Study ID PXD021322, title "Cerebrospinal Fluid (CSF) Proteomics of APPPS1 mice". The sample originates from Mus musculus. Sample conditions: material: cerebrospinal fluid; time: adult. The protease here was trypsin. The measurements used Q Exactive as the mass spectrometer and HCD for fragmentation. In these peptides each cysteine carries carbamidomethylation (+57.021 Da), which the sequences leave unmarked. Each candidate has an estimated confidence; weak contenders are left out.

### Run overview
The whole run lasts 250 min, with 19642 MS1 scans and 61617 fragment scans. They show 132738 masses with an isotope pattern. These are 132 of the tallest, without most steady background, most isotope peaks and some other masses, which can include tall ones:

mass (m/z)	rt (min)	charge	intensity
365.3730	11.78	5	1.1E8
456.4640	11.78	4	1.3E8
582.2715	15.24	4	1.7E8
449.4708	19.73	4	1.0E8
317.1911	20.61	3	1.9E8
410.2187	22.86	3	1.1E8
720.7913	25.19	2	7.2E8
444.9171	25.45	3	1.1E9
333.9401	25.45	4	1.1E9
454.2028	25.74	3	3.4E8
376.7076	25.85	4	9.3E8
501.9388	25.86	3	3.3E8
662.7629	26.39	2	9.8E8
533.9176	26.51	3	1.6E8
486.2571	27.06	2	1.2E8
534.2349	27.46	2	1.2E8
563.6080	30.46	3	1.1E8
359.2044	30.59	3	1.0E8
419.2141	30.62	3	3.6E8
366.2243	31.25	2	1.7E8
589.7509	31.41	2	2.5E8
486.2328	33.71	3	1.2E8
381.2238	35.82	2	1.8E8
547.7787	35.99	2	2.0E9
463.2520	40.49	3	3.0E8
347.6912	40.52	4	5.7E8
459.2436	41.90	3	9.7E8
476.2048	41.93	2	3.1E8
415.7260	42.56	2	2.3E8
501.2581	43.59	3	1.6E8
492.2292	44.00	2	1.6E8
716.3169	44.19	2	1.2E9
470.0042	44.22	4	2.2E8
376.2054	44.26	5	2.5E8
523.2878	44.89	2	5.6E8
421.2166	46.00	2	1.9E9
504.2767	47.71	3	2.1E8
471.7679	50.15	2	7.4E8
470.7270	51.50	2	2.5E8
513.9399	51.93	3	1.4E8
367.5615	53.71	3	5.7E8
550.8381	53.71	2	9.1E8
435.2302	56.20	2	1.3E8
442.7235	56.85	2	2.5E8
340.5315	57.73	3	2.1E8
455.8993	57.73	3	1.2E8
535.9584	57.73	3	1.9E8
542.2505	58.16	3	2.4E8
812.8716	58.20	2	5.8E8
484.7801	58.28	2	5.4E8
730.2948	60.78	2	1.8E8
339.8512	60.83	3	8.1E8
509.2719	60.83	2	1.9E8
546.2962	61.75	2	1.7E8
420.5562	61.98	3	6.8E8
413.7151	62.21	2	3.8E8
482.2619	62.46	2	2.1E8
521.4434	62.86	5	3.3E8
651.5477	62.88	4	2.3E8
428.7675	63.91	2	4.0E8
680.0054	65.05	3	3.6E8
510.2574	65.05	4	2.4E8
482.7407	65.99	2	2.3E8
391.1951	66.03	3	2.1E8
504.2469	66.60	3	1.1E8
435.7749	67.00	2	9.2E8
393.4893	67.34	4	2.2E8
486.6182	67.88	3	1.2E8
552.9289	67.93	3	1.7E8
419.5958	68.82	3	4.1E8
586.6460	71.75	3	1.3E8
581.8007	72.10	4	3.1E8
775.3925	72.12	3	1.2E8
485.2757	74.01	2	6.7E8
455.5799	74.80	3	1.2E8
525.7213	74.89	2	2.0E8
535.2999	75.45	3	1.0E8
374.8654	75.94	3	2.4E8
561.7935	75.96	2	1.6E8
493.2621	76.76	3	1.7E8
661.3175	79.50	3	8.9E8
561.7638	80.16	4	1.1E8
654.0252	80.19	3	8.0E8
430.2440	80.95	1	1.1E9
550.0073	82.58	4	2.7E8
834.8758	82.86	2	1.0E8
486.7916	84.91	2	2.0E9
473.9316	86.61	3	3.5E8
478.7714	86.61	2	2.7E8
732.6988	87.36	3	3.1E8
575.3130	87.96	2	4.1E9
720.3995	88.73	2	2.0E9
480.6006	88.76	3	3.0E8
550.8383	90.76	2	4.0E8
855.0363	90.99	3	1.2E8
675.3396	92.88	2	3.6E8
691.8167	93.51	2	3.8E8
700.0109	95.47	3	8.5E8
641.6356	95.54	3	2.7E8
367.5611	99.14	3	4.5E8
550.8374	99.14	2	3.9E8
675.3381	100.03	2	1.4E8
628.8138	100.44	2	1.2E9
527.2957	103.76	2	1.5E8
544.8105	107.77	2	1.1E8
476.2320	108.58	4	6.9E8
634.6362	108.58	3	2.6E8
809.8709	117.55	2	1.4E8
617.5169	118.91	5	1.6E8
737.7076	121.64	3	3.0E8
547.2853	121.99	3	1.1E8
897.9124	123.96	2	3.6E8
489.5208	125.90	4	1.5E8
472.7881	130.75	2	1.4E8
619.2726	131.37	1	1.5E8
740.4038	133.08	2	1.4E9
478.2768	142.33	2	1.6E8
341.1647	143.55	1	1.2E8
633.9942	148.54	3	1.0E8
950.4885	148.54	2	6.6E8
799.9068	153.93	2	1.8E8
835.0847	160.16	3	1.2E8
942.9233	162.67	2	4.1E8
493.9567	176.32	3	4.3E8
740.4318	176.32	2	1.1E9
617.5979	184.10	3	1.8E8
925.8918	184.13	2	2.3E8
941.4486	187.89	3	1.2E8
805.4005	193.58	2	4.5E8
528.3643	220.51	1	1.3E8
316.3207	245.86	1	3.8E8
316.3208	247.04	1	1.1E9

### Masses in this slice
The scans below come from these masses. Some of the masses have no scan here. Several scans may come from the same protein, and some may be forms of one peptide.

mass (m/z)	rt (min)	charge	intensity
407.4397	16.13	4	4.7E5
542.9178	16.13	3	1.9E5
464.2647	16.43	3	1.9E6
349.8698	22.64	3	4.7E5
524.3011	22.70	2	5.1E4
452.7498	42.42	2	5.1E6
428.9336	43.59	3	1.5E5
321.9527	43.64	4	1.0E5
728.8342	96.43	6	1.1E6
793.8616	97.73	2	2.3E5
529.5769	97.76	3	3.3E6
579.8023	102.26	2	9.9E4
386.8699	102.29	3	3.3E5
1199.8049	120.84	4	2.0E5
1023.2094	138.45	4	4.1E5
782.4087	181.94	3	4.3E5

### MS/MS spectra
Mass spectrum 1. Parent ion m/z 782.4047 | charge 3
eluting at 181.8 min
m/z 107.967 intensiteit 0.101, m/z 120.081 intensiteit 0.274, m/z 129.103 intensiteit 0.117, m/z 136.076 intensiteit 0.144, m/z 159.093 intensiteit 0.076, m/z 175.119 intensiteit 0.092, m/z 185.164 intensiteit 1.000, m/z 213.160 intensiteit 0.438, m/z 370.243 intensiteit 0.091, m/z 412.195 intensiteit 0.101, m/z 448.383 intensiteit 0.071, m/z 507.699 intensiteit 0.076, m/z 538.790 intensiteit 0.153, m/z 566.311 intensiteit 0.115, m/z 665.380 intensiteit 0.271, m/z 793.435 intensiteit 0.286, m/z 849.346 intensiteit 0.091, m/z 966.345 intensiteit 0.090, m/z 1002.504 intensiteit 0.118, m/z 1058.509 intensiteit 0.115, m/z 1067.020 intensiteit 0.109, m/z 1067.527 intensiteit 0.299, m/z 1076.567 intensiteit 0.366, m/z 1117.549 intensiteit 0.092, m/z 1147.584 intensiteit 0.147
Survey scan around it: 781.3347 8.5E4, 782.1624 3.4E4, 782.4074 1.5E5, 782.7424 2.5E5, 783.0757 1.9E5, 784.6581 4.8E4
Labelled peaks:
120.081,imm. F
159.093,imm. W
175.119,y1
185.164,a2
213.160,b2
370.243,internal-KGIA
412.195,internal-PWQ
538.790,y8++
566.311,y4
665.380,y5
793.435,y6
1002.504,y17++
1058.509,y18-NH3++
1067.020,y18++
1067.527,b10-H2O
1076.567,y8
Peptide matches:
- IVEGWDAEKGIAPWQVMLFR, probability 0.90
Source protein: Prothrombin (F2, P19221)

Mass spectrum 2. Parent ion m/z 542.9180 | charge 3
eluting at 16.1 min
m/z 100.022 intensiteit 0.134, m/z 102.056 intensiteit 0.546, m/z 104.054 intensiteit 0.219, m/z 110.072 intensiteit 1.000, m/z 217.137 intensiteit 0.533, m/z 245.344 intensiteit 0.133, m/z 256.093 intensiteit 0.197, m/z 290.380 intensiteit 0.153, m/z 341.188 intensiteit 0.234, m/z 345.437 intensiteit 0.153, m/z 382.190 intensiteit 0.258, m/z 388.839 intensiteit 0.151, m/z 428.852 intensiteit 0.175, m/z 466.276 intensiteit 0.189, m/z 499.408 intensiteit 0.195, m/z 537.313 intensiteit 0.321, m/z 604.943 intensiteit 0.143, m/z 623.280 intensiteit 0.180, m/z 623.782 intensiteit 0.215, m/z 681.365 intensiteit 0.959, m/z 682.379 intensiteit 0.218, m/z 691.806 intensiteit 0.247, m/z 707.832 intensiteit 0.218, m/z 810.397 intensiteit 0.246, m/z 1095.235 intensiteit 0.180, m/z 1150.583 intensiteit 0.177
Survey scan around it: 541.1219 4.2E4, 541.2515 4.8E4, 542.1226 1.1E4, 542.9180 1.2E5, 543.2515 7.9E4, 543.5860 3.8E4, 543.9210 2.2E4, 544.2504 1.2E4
Labelled peaks:
102.056,imm. E
104.054,imm. M
110.072,imm. H
217.137,a2
341.188,y6++
382.190,b3
466.276,y3
537.313,y4
623.280,y11++
623.782,y11++ 13C
681.365,y6
691.806,y12++
810.397,y7
Peptide matches:
- MLHSCTSEGSAYRK, probability 0.90
Source protein: Hepatocyte growth factor activator serine protease (Hgfac, Q9R098)

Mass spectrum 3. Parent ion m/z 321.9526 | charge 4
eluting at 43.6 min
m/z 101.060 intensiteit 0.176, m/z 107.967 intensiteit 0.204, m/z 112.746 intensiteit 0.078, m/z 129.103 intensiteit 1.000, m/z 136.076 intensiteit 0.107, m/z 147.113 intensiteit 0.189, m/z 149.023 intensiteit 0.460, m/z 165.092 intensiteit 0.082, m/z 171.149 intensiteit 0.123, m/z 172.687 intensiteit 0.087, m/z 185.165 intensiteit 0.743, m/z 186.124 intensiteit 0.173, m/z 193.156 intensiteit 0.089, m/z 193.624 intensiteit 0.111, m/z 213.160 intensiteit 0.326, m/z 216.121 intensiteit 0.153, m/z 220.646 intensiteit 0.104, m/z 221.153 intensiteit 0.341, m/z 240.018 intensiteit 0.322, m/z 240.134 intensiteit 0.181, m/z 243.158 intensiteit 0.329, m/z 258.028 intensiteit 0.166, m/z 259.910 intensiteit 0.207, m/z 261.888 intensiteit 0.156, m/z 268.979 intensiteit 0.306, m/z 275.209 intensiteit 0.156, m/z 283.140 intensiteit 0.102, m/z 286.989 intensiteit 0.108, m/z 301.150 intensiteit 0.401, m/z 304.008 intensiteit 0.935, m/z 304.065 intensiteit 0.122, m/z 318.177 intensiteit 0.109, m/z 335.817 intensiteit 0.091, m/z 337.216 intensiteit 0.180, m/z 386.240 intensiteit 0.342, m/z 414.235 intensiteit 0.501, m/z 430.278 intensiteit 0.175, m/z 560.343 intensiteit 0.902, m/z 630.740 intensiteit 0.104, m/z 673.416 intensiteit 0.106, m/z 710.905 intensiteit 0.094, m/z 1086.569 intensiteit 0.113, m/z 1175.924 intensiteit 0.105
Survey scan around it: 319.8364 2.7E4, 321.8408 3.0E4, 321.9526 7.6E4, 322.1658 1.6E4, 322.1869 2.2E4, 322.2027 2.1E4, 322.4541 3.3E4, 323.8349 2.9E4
Labelled peaks:
129.103,y1-H2O
147.113,y1
186.124,b2
193.624,y3-H2O++
243.158,y4-H2O++
275.209,y2
283.140,b3-H2O
301.150,b3
337.216,y6++
386.240,y3-H2O
414.235,b4
560.343,y5
Peptide matches:
- GKDIVVLGVEKK, probability 0.99
Source protein: Proteasome subunit alpha type-7 (Psma7, Q9Z2U0)

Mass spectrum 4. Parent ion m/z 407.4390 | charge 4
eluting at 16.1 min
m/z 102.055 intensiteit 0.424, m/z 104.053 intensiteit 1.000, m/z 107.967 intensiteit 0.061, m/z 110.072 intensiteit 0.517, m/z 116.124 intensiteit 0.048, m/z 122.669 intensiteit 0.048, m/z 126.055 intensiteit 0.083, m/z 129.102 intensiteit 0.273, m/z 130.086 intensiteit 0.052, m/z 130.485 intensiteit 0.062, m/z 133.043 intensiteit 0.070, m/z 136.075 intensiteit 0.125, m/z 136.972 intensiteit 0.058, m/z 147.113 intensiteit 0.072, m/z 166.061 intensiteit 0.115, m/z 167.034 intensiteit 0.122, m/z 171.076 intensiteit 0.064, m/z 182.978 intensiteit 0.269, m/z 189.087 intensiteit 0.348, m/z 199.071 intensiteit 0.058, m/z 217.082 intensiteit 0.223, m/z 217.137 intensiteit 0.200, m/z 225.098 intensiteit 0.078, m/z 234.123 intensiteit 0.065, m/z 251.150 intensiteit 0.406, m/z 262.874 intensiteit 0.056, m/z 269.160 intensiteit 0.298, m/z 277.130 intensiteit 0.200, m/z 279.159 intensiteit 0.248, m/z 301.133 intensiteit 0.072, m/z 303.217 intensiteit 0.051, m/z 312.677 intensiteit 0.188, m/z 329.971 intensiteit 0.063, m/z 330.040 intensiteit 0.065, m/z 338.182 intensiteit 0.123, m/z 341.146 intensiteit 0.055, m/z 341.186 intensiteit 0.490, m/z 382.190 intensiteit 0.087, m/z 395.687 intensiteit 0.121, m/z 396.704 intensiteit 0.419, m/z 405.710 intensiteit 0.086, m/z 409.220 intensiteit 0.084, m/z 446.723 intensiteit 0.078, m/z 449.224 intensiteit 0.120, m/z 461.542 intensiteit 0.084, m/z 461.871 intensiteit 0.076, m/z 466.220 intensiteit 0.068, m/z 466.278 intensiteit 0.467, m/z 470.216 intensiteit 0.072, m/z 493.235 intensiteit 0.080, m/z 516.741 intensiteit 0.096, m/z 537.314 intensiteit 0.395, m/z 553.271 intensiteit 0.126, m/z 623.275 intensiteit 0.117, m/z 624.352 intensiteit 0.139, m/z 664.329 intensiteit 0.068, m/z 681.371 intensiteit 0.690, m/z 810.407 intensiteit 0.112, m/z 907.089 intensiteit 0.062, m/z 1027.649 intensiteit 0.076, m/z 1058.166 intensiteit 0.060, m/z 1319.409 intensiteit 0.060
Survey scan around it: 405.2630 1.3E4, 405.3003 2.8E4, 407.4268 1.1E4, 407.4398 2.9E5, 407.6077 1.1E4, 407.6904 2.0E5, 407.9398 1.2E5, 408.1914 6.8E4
The same neutral mass as scan 2, in a different charge state and at about the same time. Recurring here: scan 2's b3, y3, y4, y6, y6++, y7 and y11++.
Labelled peaks:
102.055,imm. E
104.053,imm. M
110.072,imm. H
129.102,y1-H2O
130.086,y1-NH3
133.043,imm. C(cam)
136.075,imm. Y
147.113,y1
171.076,internal-TS-H2O
189.087,internal-TS
199.071,internal-SE-H2O
217.082,internal-SE
217.137,a2
225.098,internal-HS
251.150,internal-LH
269.160,y4++
303.217,y2
312.677,y5++
338.182,internal-LHS
341.186,y6++
382.190,b3
396.704,y7-H2O++
405.710,y7++
449.224,y8++
461.542,y12+++
466.278,y3
537.314,y4
623.275,y11++
624.352,y5
681.371,y6
810.407,y7
Peptide matches:
- MLHSCTSEGSAYRK, probability 0.99
Source protein: Hepatocyte growth factor activator serine protease (Hgfac, Q9R098)

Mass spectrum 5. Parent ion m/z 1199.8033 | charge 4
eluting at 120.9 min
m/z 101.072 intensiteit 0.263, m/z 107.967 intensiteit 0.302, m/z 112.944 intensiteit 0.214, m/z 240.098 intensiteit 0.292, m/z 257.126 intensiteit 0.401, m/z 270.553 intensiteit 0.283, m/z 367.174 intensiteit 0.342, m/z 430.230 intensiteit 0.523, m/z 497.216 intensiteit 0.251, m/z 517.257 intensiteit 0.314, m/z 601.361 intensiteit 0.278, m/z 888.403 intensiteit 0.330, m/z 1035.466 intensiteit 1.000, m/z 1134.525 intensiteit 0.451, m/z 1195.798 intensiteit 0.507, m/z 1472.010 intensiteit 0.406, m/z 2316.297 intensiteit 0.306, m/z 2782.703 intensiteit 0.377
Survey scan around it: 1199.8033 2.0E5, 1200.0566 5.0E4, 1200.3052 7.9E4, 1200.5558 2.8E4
Labelled peaks:
101.072,a1
240.098,b2-NH3
257.126,b2
367.174,b3-H2O
430.230,y4
517.257,y5
888.403,y8
1035.466,y9
1134.525,y10
Peptide matches:
- QQQPPKQQQQQQQQQQQEQQHSSFEDELSEVFENQSPDAK at M+1, probability 0.50
- something unlisted, probability 0.50
Source protein: Chromogranin-A (Chga, P26339), if the peptide is right

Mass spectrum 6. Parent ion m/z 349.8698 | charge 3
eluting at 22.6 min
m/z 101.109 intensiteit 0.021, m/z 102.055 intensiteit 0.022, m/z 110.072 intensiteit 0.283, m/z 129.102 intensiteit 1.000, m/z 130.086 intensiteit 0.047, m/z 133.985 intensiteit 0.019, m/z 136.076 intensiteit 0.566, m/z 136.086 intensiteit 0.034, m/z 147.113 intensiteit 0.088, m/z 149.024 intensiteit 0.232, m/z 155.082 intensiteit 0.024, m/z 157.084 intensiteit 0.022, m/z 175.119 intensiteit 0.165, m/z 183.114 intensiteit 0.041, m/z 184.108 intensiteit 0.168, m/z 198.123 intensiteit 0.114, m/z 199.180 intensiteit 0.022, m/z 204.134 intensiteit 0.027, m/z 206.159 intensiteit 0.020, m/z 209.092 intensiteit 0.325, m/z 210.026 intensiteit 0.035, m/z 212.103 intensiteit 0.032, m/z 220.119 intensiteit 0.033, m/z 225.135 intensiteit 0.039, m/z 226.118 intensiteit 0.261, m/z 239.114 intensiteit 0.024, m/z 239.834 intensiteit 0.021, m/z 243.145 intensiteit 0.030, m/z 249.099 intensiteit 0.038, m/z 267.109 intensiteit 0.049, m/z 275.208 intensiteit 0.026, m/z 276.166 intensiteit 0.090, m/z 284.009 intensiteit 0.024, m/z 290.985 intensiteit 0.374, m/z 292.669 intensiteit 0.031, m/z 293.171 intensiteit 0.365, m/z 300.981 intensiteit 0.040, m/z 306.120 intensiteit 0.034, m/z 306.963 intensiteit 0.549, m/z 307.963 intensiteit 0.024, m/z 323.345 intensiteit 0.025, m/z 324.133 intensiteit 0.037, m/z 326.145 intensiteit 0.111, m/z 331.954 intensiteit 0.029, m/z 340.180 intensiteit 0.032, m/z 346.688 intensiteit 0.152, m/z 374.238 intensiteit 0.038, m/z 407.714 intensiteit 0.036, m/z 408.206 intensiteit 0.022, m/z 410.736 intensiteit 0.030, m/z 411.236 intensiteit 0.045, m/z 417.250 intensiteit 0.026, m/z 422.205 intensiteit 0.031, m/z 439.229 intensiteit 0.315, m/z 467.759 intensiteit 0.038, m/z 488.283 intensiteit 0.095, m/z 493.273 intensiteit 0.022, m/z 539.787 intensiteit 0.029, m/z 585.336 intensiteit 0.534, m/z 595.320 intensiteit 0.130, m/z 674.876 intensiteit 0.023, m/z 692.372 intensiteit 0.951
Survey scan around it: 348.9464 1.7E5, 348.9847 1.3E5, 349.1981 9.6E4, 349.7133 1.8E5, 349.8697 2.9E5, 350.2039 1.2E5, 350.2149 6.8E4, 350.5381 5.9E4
Labelled peaks:
101.109,imm. K
136.076,imm. Y
175.119,y1
220.119,y3++
276.166,y2
346.688,y6++
410.736,y7++
422.205,y3-NH3
439.229,y3
467.759,y8++
493.273,b5-NH3
595.320,y5
692.372,y6
Peptide matches:
- LNKPGVYTR, probability 0.99
Source protein: Hepatocyte growth factor activator serine protease (Hgfac, Q9R098)

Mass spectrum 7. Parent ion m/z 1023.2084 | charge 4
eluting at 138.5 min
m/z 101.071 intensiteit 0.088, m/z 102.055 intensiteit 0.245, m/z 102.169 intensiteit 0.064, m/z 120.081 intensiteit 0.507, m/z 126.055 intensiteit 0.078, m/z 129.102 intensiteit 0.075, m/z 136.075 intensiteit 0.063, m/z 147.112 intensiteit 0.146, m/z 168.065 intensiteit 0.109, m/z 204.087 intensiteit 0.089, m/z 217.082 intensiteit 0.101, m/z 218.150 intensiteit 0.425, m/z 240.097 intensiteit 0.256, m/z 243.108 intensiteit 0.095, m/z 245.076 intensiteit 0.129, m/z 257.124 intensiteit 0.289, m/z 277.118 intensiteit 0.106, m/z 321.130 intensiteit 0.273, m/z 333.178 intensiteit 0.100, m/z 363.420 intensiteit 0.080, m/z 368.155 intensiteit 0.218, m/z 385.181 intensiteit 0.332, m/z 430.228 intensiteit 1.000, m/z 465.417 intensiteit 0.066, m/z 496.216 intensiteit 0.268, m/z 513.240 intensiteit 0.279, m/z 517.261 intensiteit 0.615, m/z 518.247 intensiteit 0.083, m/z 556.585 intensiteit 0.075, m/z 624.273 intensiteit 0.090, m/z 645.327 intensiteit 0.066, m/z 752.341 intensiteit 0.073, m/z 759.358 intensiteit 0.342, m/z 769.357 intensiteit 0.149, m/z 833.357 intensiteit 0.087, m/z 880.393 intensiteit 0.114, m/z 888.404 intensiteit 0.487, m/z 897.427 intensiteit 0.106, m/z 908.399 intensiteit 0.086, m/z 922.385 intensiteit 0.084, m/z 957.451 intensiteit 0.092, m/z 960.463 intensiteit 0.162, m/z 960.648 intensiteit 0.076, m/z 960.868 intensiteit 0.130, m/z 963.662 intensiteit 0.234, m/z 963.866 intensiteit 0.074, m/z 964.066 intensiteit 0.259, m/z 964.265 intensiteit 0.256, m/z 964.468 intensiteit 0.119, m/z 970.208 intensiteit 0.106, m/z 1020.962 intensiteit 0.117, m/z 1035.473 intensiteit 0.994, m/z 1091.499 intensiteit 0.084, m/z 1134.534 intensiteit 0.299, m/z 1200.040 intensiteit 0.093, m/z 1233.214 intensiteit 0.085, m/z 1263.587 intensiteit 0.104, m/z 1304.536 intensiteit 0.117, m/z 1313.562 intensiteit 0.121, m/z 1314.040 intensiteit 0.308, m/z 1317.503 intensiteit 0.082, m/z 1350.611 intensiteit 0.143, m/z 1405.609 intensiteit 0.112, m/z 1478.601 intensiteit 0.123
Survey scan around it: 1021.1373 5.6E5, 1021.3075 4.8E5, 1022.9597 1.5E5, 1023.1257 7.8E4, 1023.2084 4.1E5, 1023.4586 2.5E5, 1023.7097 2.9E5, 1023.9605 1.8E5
Labelled peaks:
101.071,a1
102.055,imm. E
120.081,imm. F
129.102,y1-H2O
147.112,y1
217.082,internal-SE
218.150,y2
240.097,b2-NH3
243.108,internal-NQ
245.076,internal-ED
257.124,b2
277.118,internal-FE
333.178,y3
368.155,b3-NH3
385.181,b3
430.228,y4
496.216,b4-NH3
513.240,b4
517.261,y5
518.247,y9++
624.273,b5-NH3
645.327,y6
752.341,b6-NH3
759.358,y7
769.357,b6
880.393,b7-NH3
888.404,y8
897.427,b7
1035.473,y9
1134.534,y10
1263.587,y11
1304.536,b21-H2O++
1313.562,b21++
1350.611,y12
Peptide matches:
- QQQQQQQQQQQEQQHSSFEDELSEVFENQSPDAK at M+1, probability 0.95
Source protein: Chromogranin-A (Chga, P26339)

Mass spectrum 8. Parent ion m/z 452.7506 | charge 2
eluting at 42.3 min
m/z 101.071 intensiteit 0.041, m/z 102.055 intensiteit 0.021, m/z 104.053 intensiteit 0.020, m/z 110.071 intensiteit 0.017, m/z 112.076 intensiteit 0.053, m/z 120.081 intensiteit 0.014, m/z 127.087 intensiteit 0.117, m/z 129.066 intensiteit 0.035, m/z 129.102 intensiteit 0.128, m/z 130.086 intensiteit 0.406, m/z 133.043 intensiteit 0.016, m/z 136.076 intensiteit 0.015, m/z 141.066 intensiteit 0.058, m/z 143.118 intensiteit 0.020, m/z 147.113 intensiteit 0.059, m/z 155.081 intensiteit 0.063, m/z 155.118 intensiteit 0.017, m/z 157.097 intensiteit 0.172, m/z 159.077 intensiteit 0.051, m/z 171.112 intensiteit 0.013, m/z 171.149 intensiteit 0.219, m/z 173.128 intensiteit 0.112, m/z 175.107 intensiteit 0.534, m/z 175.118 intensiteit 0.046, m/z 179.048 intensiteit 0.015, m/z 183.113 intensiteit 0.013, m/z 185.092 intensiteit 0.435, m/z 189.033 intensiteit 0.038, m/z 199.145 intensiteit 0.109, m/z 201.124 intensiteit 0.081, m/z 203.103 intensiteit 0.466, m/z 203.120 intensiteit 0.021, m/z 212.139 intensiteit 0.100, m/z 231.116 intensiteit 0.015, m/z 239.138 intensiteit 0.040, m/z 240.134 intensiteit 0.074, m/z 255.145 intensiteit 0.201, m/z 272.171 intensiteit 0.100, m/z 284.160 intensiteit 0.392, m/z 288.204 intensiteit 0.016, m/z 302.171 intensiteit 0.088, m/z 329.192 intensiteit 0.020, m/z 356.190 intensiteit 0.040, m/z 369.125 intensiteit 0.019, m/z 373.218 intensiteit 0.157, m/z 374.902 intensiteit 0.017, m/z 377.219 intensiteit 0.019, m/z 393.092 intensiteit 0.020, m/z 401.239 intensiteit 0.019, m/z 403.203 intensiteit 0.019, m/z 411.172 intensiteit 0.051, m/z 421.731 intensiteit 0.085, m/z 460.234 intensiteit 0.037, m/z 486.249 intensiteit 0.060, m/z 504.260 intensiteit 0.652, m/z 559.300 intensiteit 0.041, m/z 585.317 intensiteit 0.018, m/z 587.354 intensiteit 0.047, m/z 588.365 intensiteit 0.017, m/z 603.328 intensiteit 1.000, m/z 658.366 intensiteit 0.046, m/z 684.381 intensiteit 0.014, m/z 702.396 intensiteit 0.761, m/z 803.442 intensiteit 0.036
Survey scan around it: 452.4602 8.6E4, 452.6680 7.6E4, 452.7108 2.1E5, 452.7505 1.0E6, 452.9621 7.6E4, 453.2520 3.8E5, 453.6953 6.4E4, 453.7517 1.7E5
Labelled peaks:
104.053,imm. M
171.149,internal-VV-CO
173.128,internal-TV-CO
175.107,a2
175.118,y1
183.113,internal-TV-H2O
185.092,b2-H2O
199.145,internal-VV
201.124,internal-TV
203.103,b2
203.120,internal-VM-CO
231.116,internal-VM
255.145,y2-NH3
272.171,y2
284.160,b3-H2O
302.171,b3
356.190,y3-NH3
373.218,y3
401.239,b4
486.249,y4-H2O
504.260,y4
585.317,y5-H2O
603.328,y5
684.381,y6-H2O
702.396,y6
803.442,y7
Peptide matches:
- TTVVMTPR, probability 0.99
Source protein: Prothrombin (F2, P19221)

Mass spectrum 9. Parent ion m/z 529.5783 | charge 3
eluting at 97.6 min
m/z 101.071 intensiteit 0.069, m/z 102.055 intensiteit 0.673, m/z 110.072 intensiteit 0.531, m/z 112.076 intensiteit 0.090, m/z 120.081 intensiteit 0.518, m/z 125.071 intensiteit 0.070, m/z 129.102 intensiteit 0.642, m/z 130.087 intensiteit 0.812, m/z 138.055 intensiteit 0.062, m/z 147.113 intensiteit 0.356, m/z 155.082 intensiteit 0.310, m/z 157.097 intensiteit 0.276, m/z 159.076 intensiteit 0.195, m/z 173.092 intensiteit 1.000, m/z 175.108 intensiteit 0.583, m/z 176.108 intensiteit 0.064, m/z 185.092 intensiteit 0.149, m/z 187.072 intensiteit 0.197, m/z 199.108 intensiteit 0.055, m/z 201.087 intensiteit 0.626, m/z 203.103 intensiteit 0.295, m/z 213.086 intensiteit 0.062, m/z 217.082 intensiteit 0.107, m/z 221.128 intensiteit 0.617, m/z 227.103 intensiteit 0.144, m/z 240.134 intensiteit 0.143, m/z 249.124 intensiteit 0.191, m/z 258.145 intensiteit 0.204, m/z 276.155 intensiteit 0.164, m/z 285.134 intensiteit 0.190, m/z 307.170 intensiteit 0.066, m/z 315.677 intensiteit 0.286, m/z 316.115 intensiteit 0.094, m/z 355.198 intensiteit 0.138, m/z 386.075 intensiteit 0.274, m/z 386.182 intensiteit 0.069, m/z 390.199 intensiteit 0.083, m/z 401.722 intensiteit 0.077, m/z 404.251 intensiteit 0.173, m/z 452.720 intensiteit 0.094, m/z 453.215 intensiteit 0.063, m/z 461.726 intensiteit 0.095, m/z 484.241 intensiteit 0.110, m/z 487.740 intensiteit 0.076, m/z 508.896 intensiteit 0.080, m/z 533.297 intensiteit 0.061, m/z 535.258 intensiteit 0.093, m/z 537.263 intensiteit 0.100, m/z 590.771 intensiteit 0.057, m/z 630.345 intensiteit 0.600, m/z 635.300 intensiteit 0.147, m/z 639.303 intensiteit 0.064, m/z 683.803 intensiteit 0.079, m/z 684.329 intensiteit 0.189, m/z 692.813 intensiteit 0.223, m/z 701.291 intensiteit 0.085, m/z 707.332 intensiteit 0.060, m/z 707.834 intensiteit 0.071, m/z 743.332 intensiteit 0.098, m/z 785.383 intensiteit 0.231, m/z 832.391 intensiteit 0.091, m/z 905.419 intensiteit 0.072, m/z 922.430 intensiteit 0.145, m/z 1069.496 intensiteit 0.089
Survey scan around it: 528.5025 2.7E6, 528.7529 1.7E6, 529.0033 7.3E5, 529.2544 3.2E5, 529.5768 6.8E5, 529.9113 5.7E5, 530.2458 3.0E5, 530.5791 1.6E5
Labelled peaks:
102.055,imm. E
110.072,imm. H
120.081,imm. F
129.102,y1-H2O
130.087,y1-NH3
147.113,y1
175.108,a2
185.092,b2-H2O
203.103,b2
258.145,y2-H2O
276.155,y2
316.115,internal-DAE
386.182,internal-FHT
390.199,y3
452.720,y7-H2O++
453.215,y7-NH3++
461.726,y7++
535.258,y8++
537.263,y4
590.771,y9-H2O++
635.300,y10++
683.803,y11-H2O++
684.329,y5
692.813,y11++
743.332,y12++
785.383,y6
905.419,y7-NH3
922.430,y7
1069.496,y8
Peptide matches:
- TTDAEFHTFFNEK, probability 0.99
Source protein: Prothrombin (F2, P19221)

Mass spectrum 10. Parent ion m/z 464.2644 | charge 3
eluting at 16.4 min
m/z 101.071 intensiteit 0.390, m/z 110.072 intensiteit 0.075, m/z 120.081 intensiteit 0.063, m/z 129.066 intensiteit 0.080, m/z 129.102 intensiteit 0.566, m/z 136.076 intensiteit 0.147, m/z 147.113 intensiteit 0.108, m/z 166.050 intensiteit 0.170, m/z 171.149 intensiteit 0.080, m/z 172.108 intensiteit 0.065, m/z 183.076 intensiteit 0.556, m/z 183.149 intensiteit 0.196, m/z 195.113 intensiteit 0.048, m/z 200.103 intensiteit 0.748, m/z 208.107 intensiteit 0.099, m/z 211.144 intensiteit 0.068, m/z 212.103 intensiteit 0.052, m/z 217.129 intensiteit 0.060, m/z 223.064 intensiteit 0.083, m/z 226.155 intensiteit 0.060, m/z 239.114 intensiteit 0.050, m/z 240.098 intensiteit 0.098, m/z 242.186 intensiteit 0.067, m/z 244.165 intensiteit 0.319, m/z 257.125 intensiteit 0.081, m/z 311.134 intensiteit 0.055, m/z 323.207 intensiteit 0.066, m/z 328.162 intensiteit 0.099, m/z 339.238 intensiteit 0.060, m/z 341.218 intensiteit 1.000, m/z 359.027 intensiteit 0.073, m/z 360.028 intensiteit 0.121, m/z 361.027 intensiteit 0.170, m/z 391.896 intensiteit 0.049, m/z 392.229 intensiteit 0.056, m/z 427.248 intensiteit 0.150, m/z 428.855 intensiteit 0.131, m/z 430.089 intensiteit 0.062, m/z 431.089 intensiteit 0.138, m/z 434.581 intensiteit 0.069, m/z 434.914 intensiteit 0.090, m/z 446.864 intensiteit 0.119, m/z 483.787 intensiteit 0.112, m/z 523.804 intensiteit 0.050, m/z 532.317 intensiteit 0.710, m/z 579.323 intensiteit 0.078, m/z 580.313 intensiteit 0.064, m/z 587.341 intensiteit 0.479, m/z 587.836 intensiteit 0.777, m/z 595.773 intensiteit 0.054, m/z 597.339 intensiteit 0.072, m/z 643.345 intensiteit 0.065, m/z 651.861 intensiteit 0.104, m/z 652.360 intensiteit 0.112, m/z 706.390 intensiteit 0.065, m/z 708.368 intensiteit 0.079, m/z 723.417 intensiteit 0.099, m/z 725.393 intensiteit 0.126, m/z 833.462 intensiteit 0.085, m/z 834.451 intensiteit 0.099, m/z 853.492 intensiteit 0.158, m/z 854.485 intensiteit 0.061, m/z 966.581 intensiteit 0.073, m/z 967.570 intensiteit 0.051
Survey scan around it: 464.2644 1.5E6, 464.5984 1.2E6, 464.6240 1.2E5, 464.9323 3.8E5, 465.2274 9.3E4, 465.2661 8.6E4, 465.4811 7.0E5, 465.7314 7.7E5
Labelled peaks:
101.071,imm. Q
129.102,y1-H2O
147.113,y1
172.108,a2
183.076,b2-NH3
183.149,internal-PL-CO
195.113,internal-PP
200.103,b2
211.144,internal-PL
226.155,y2-H2O
242.186,internal-LK
244.165,y2
257.125,internal-QQ
311.134,b3-NH3
323.207,y3-H2O
328.162,b3
339.238,internal-PLK
341.218,y3
427.248,y7++
483.787,y8++
523.804,y9-NH3++
532.317,y9++
580.313,y5-NH3
587.836,y10-NH3++
597.339,y5
651.861,y11-NH3++
652.360,y11-NH3++ 13C
708.368,y6-NH3
723.417,internal-PLKQQQ
725.393,y6
853.492,y7
966.581,y8
Peptide matches:
- AQQPLKQQQPPK, probability 0.99
Source protein: Chromogranin-A (Chga, P26339)

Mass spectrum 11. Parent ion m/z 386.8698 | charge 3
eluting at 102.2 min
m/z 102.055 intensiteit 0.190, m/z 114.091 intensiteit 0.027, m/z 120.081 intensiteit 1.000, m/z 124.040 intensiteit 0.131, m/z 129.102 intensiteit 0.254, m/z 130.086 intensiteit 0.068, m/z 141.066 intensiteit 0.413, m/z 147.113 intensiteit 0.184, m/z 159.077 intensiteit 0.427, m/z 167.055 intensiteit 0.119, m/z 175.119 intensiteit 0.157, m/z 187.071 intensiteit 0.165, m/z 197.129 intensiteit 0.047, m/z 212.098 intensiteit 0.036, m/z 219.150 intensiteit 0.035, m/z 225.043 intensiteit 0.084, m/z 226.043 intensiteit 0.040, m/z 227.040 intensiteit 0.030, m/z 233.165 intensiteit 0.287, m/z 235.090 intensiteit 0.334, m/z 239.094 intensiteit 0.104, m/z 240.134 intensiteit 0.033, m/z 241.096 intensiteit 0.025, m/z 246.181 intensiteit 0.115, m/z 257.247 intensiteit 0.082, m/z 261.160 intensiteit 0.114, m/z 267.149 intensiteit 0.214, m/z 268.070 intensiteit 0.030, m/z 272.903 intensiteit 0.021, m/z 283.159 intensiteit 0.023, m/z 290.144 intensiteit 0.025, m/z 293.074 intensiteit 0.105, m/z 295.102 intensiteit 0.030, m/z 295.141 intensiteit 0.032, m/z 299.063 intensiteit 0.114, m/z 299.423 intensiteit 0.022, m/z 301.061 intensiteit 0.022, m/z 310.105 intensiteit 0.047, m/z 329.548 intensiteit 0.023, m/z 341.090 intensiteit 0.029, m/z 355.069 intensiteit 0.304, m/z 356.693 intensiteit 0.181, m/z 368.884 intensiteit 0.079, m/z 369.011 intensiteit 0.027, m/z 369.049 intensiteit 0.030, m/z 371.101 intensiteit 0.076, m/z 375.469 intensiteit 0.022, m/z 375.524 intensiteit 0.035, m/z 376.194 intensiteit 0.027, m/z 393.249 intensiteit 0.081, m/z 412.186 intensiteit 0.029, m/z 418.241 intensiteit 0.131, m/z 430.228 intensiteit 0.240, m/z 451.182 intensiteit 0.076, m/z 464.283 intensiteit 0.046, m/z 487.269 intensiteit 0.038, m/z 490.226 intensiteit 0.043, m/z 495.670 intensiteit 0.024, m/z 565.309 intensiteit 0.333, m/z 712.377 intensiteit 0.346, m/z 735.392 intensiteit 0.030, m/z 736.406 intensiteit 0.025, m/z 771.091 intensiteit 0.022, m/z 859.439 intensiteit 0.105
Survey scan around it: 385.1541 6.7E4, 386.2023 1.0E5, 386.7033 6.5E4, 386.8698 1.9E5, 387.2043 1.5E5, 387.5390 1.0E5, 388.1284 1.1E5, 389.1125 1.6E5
Labelled peaks:
102.055,imm. E
120.081,imm. F
159.077,a2
175.119,y1
187.071,b2
233.165,internal-IF-CO
261.160,internal-IF
283.159,y4++
290.144,y2
356.693,y5++
418.241,y3
430.228,y6++
565.309,y4
712.377,y5
859.439,y6
Peptide matches:
- GEIFFFKDR, probability 0.99
Source protein: 72 kDa type IV collagenase (Mmp2, P33434)

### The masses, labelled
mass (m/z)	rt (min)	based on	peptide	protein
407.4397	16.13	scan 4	MLHSCTSEGSAYRK	Hgfac
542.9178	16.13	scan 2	MLHSCTSEGSAYRK	Hgfac
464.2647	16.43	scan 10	AQQPLKQQQPPK	Chga
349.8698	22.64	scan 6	LNKPGVYTR	Hgfac
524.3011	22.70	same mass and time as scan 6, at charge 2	LNKPGVYTR	Hgfac
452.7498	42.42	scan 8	TTVVMTPR	F2
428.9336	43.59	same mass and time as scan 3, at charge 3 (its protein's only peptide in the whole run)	GKDIVVLGVEKK	Psma7 (rests on one peptide)
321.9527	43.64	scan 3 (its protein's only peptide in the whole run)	GKDIVVLGVEKK	Psma7 (rests on one peptide)
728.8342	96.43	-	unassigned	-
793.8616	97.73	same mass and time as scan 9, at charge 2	TTDAEFHTFFNEK	F2
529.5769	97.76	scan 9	TTDAEFHTFFNEK	F2
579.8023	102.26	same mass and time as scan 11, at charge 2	GEIFFFKDR	Mmp2
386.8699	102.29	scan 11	GEIFFFKDR	Mmp2
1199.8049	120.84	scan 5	QQQPPKQQQQQQQQQQQEQQHSSFEDELSEVFENQSPDAK at M+1 (only a guess)	Chga, if the peptide is right
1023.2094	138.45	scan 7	QQQQQQQQQQQEQQHSSFEDELSEVFENQSPDAK at M+1	Chga
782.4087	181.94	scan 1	IVEGWDAEKGIAPWQVMLFR	F2

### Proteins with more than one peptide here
- Scans 1, 8 and 9: 3 peptides of Prothrombin (F2, P19221). These scans cover residues 193-200, 312-324 and 361-380 of its 618 residues.
- Scans 2, 4 and 6: 2 peptides of Hepatocyte growth factor activator serine protease (Hgfac, Q9R098). These scans cover residues 115-128 and 623-631 of its 653 residues.
- Scans 7 and 10: 2 peptides of Chromogranin-A (Chga, P26339). These scans cover residues 91-136 of its 463 residues. Scan 5 may belong here too.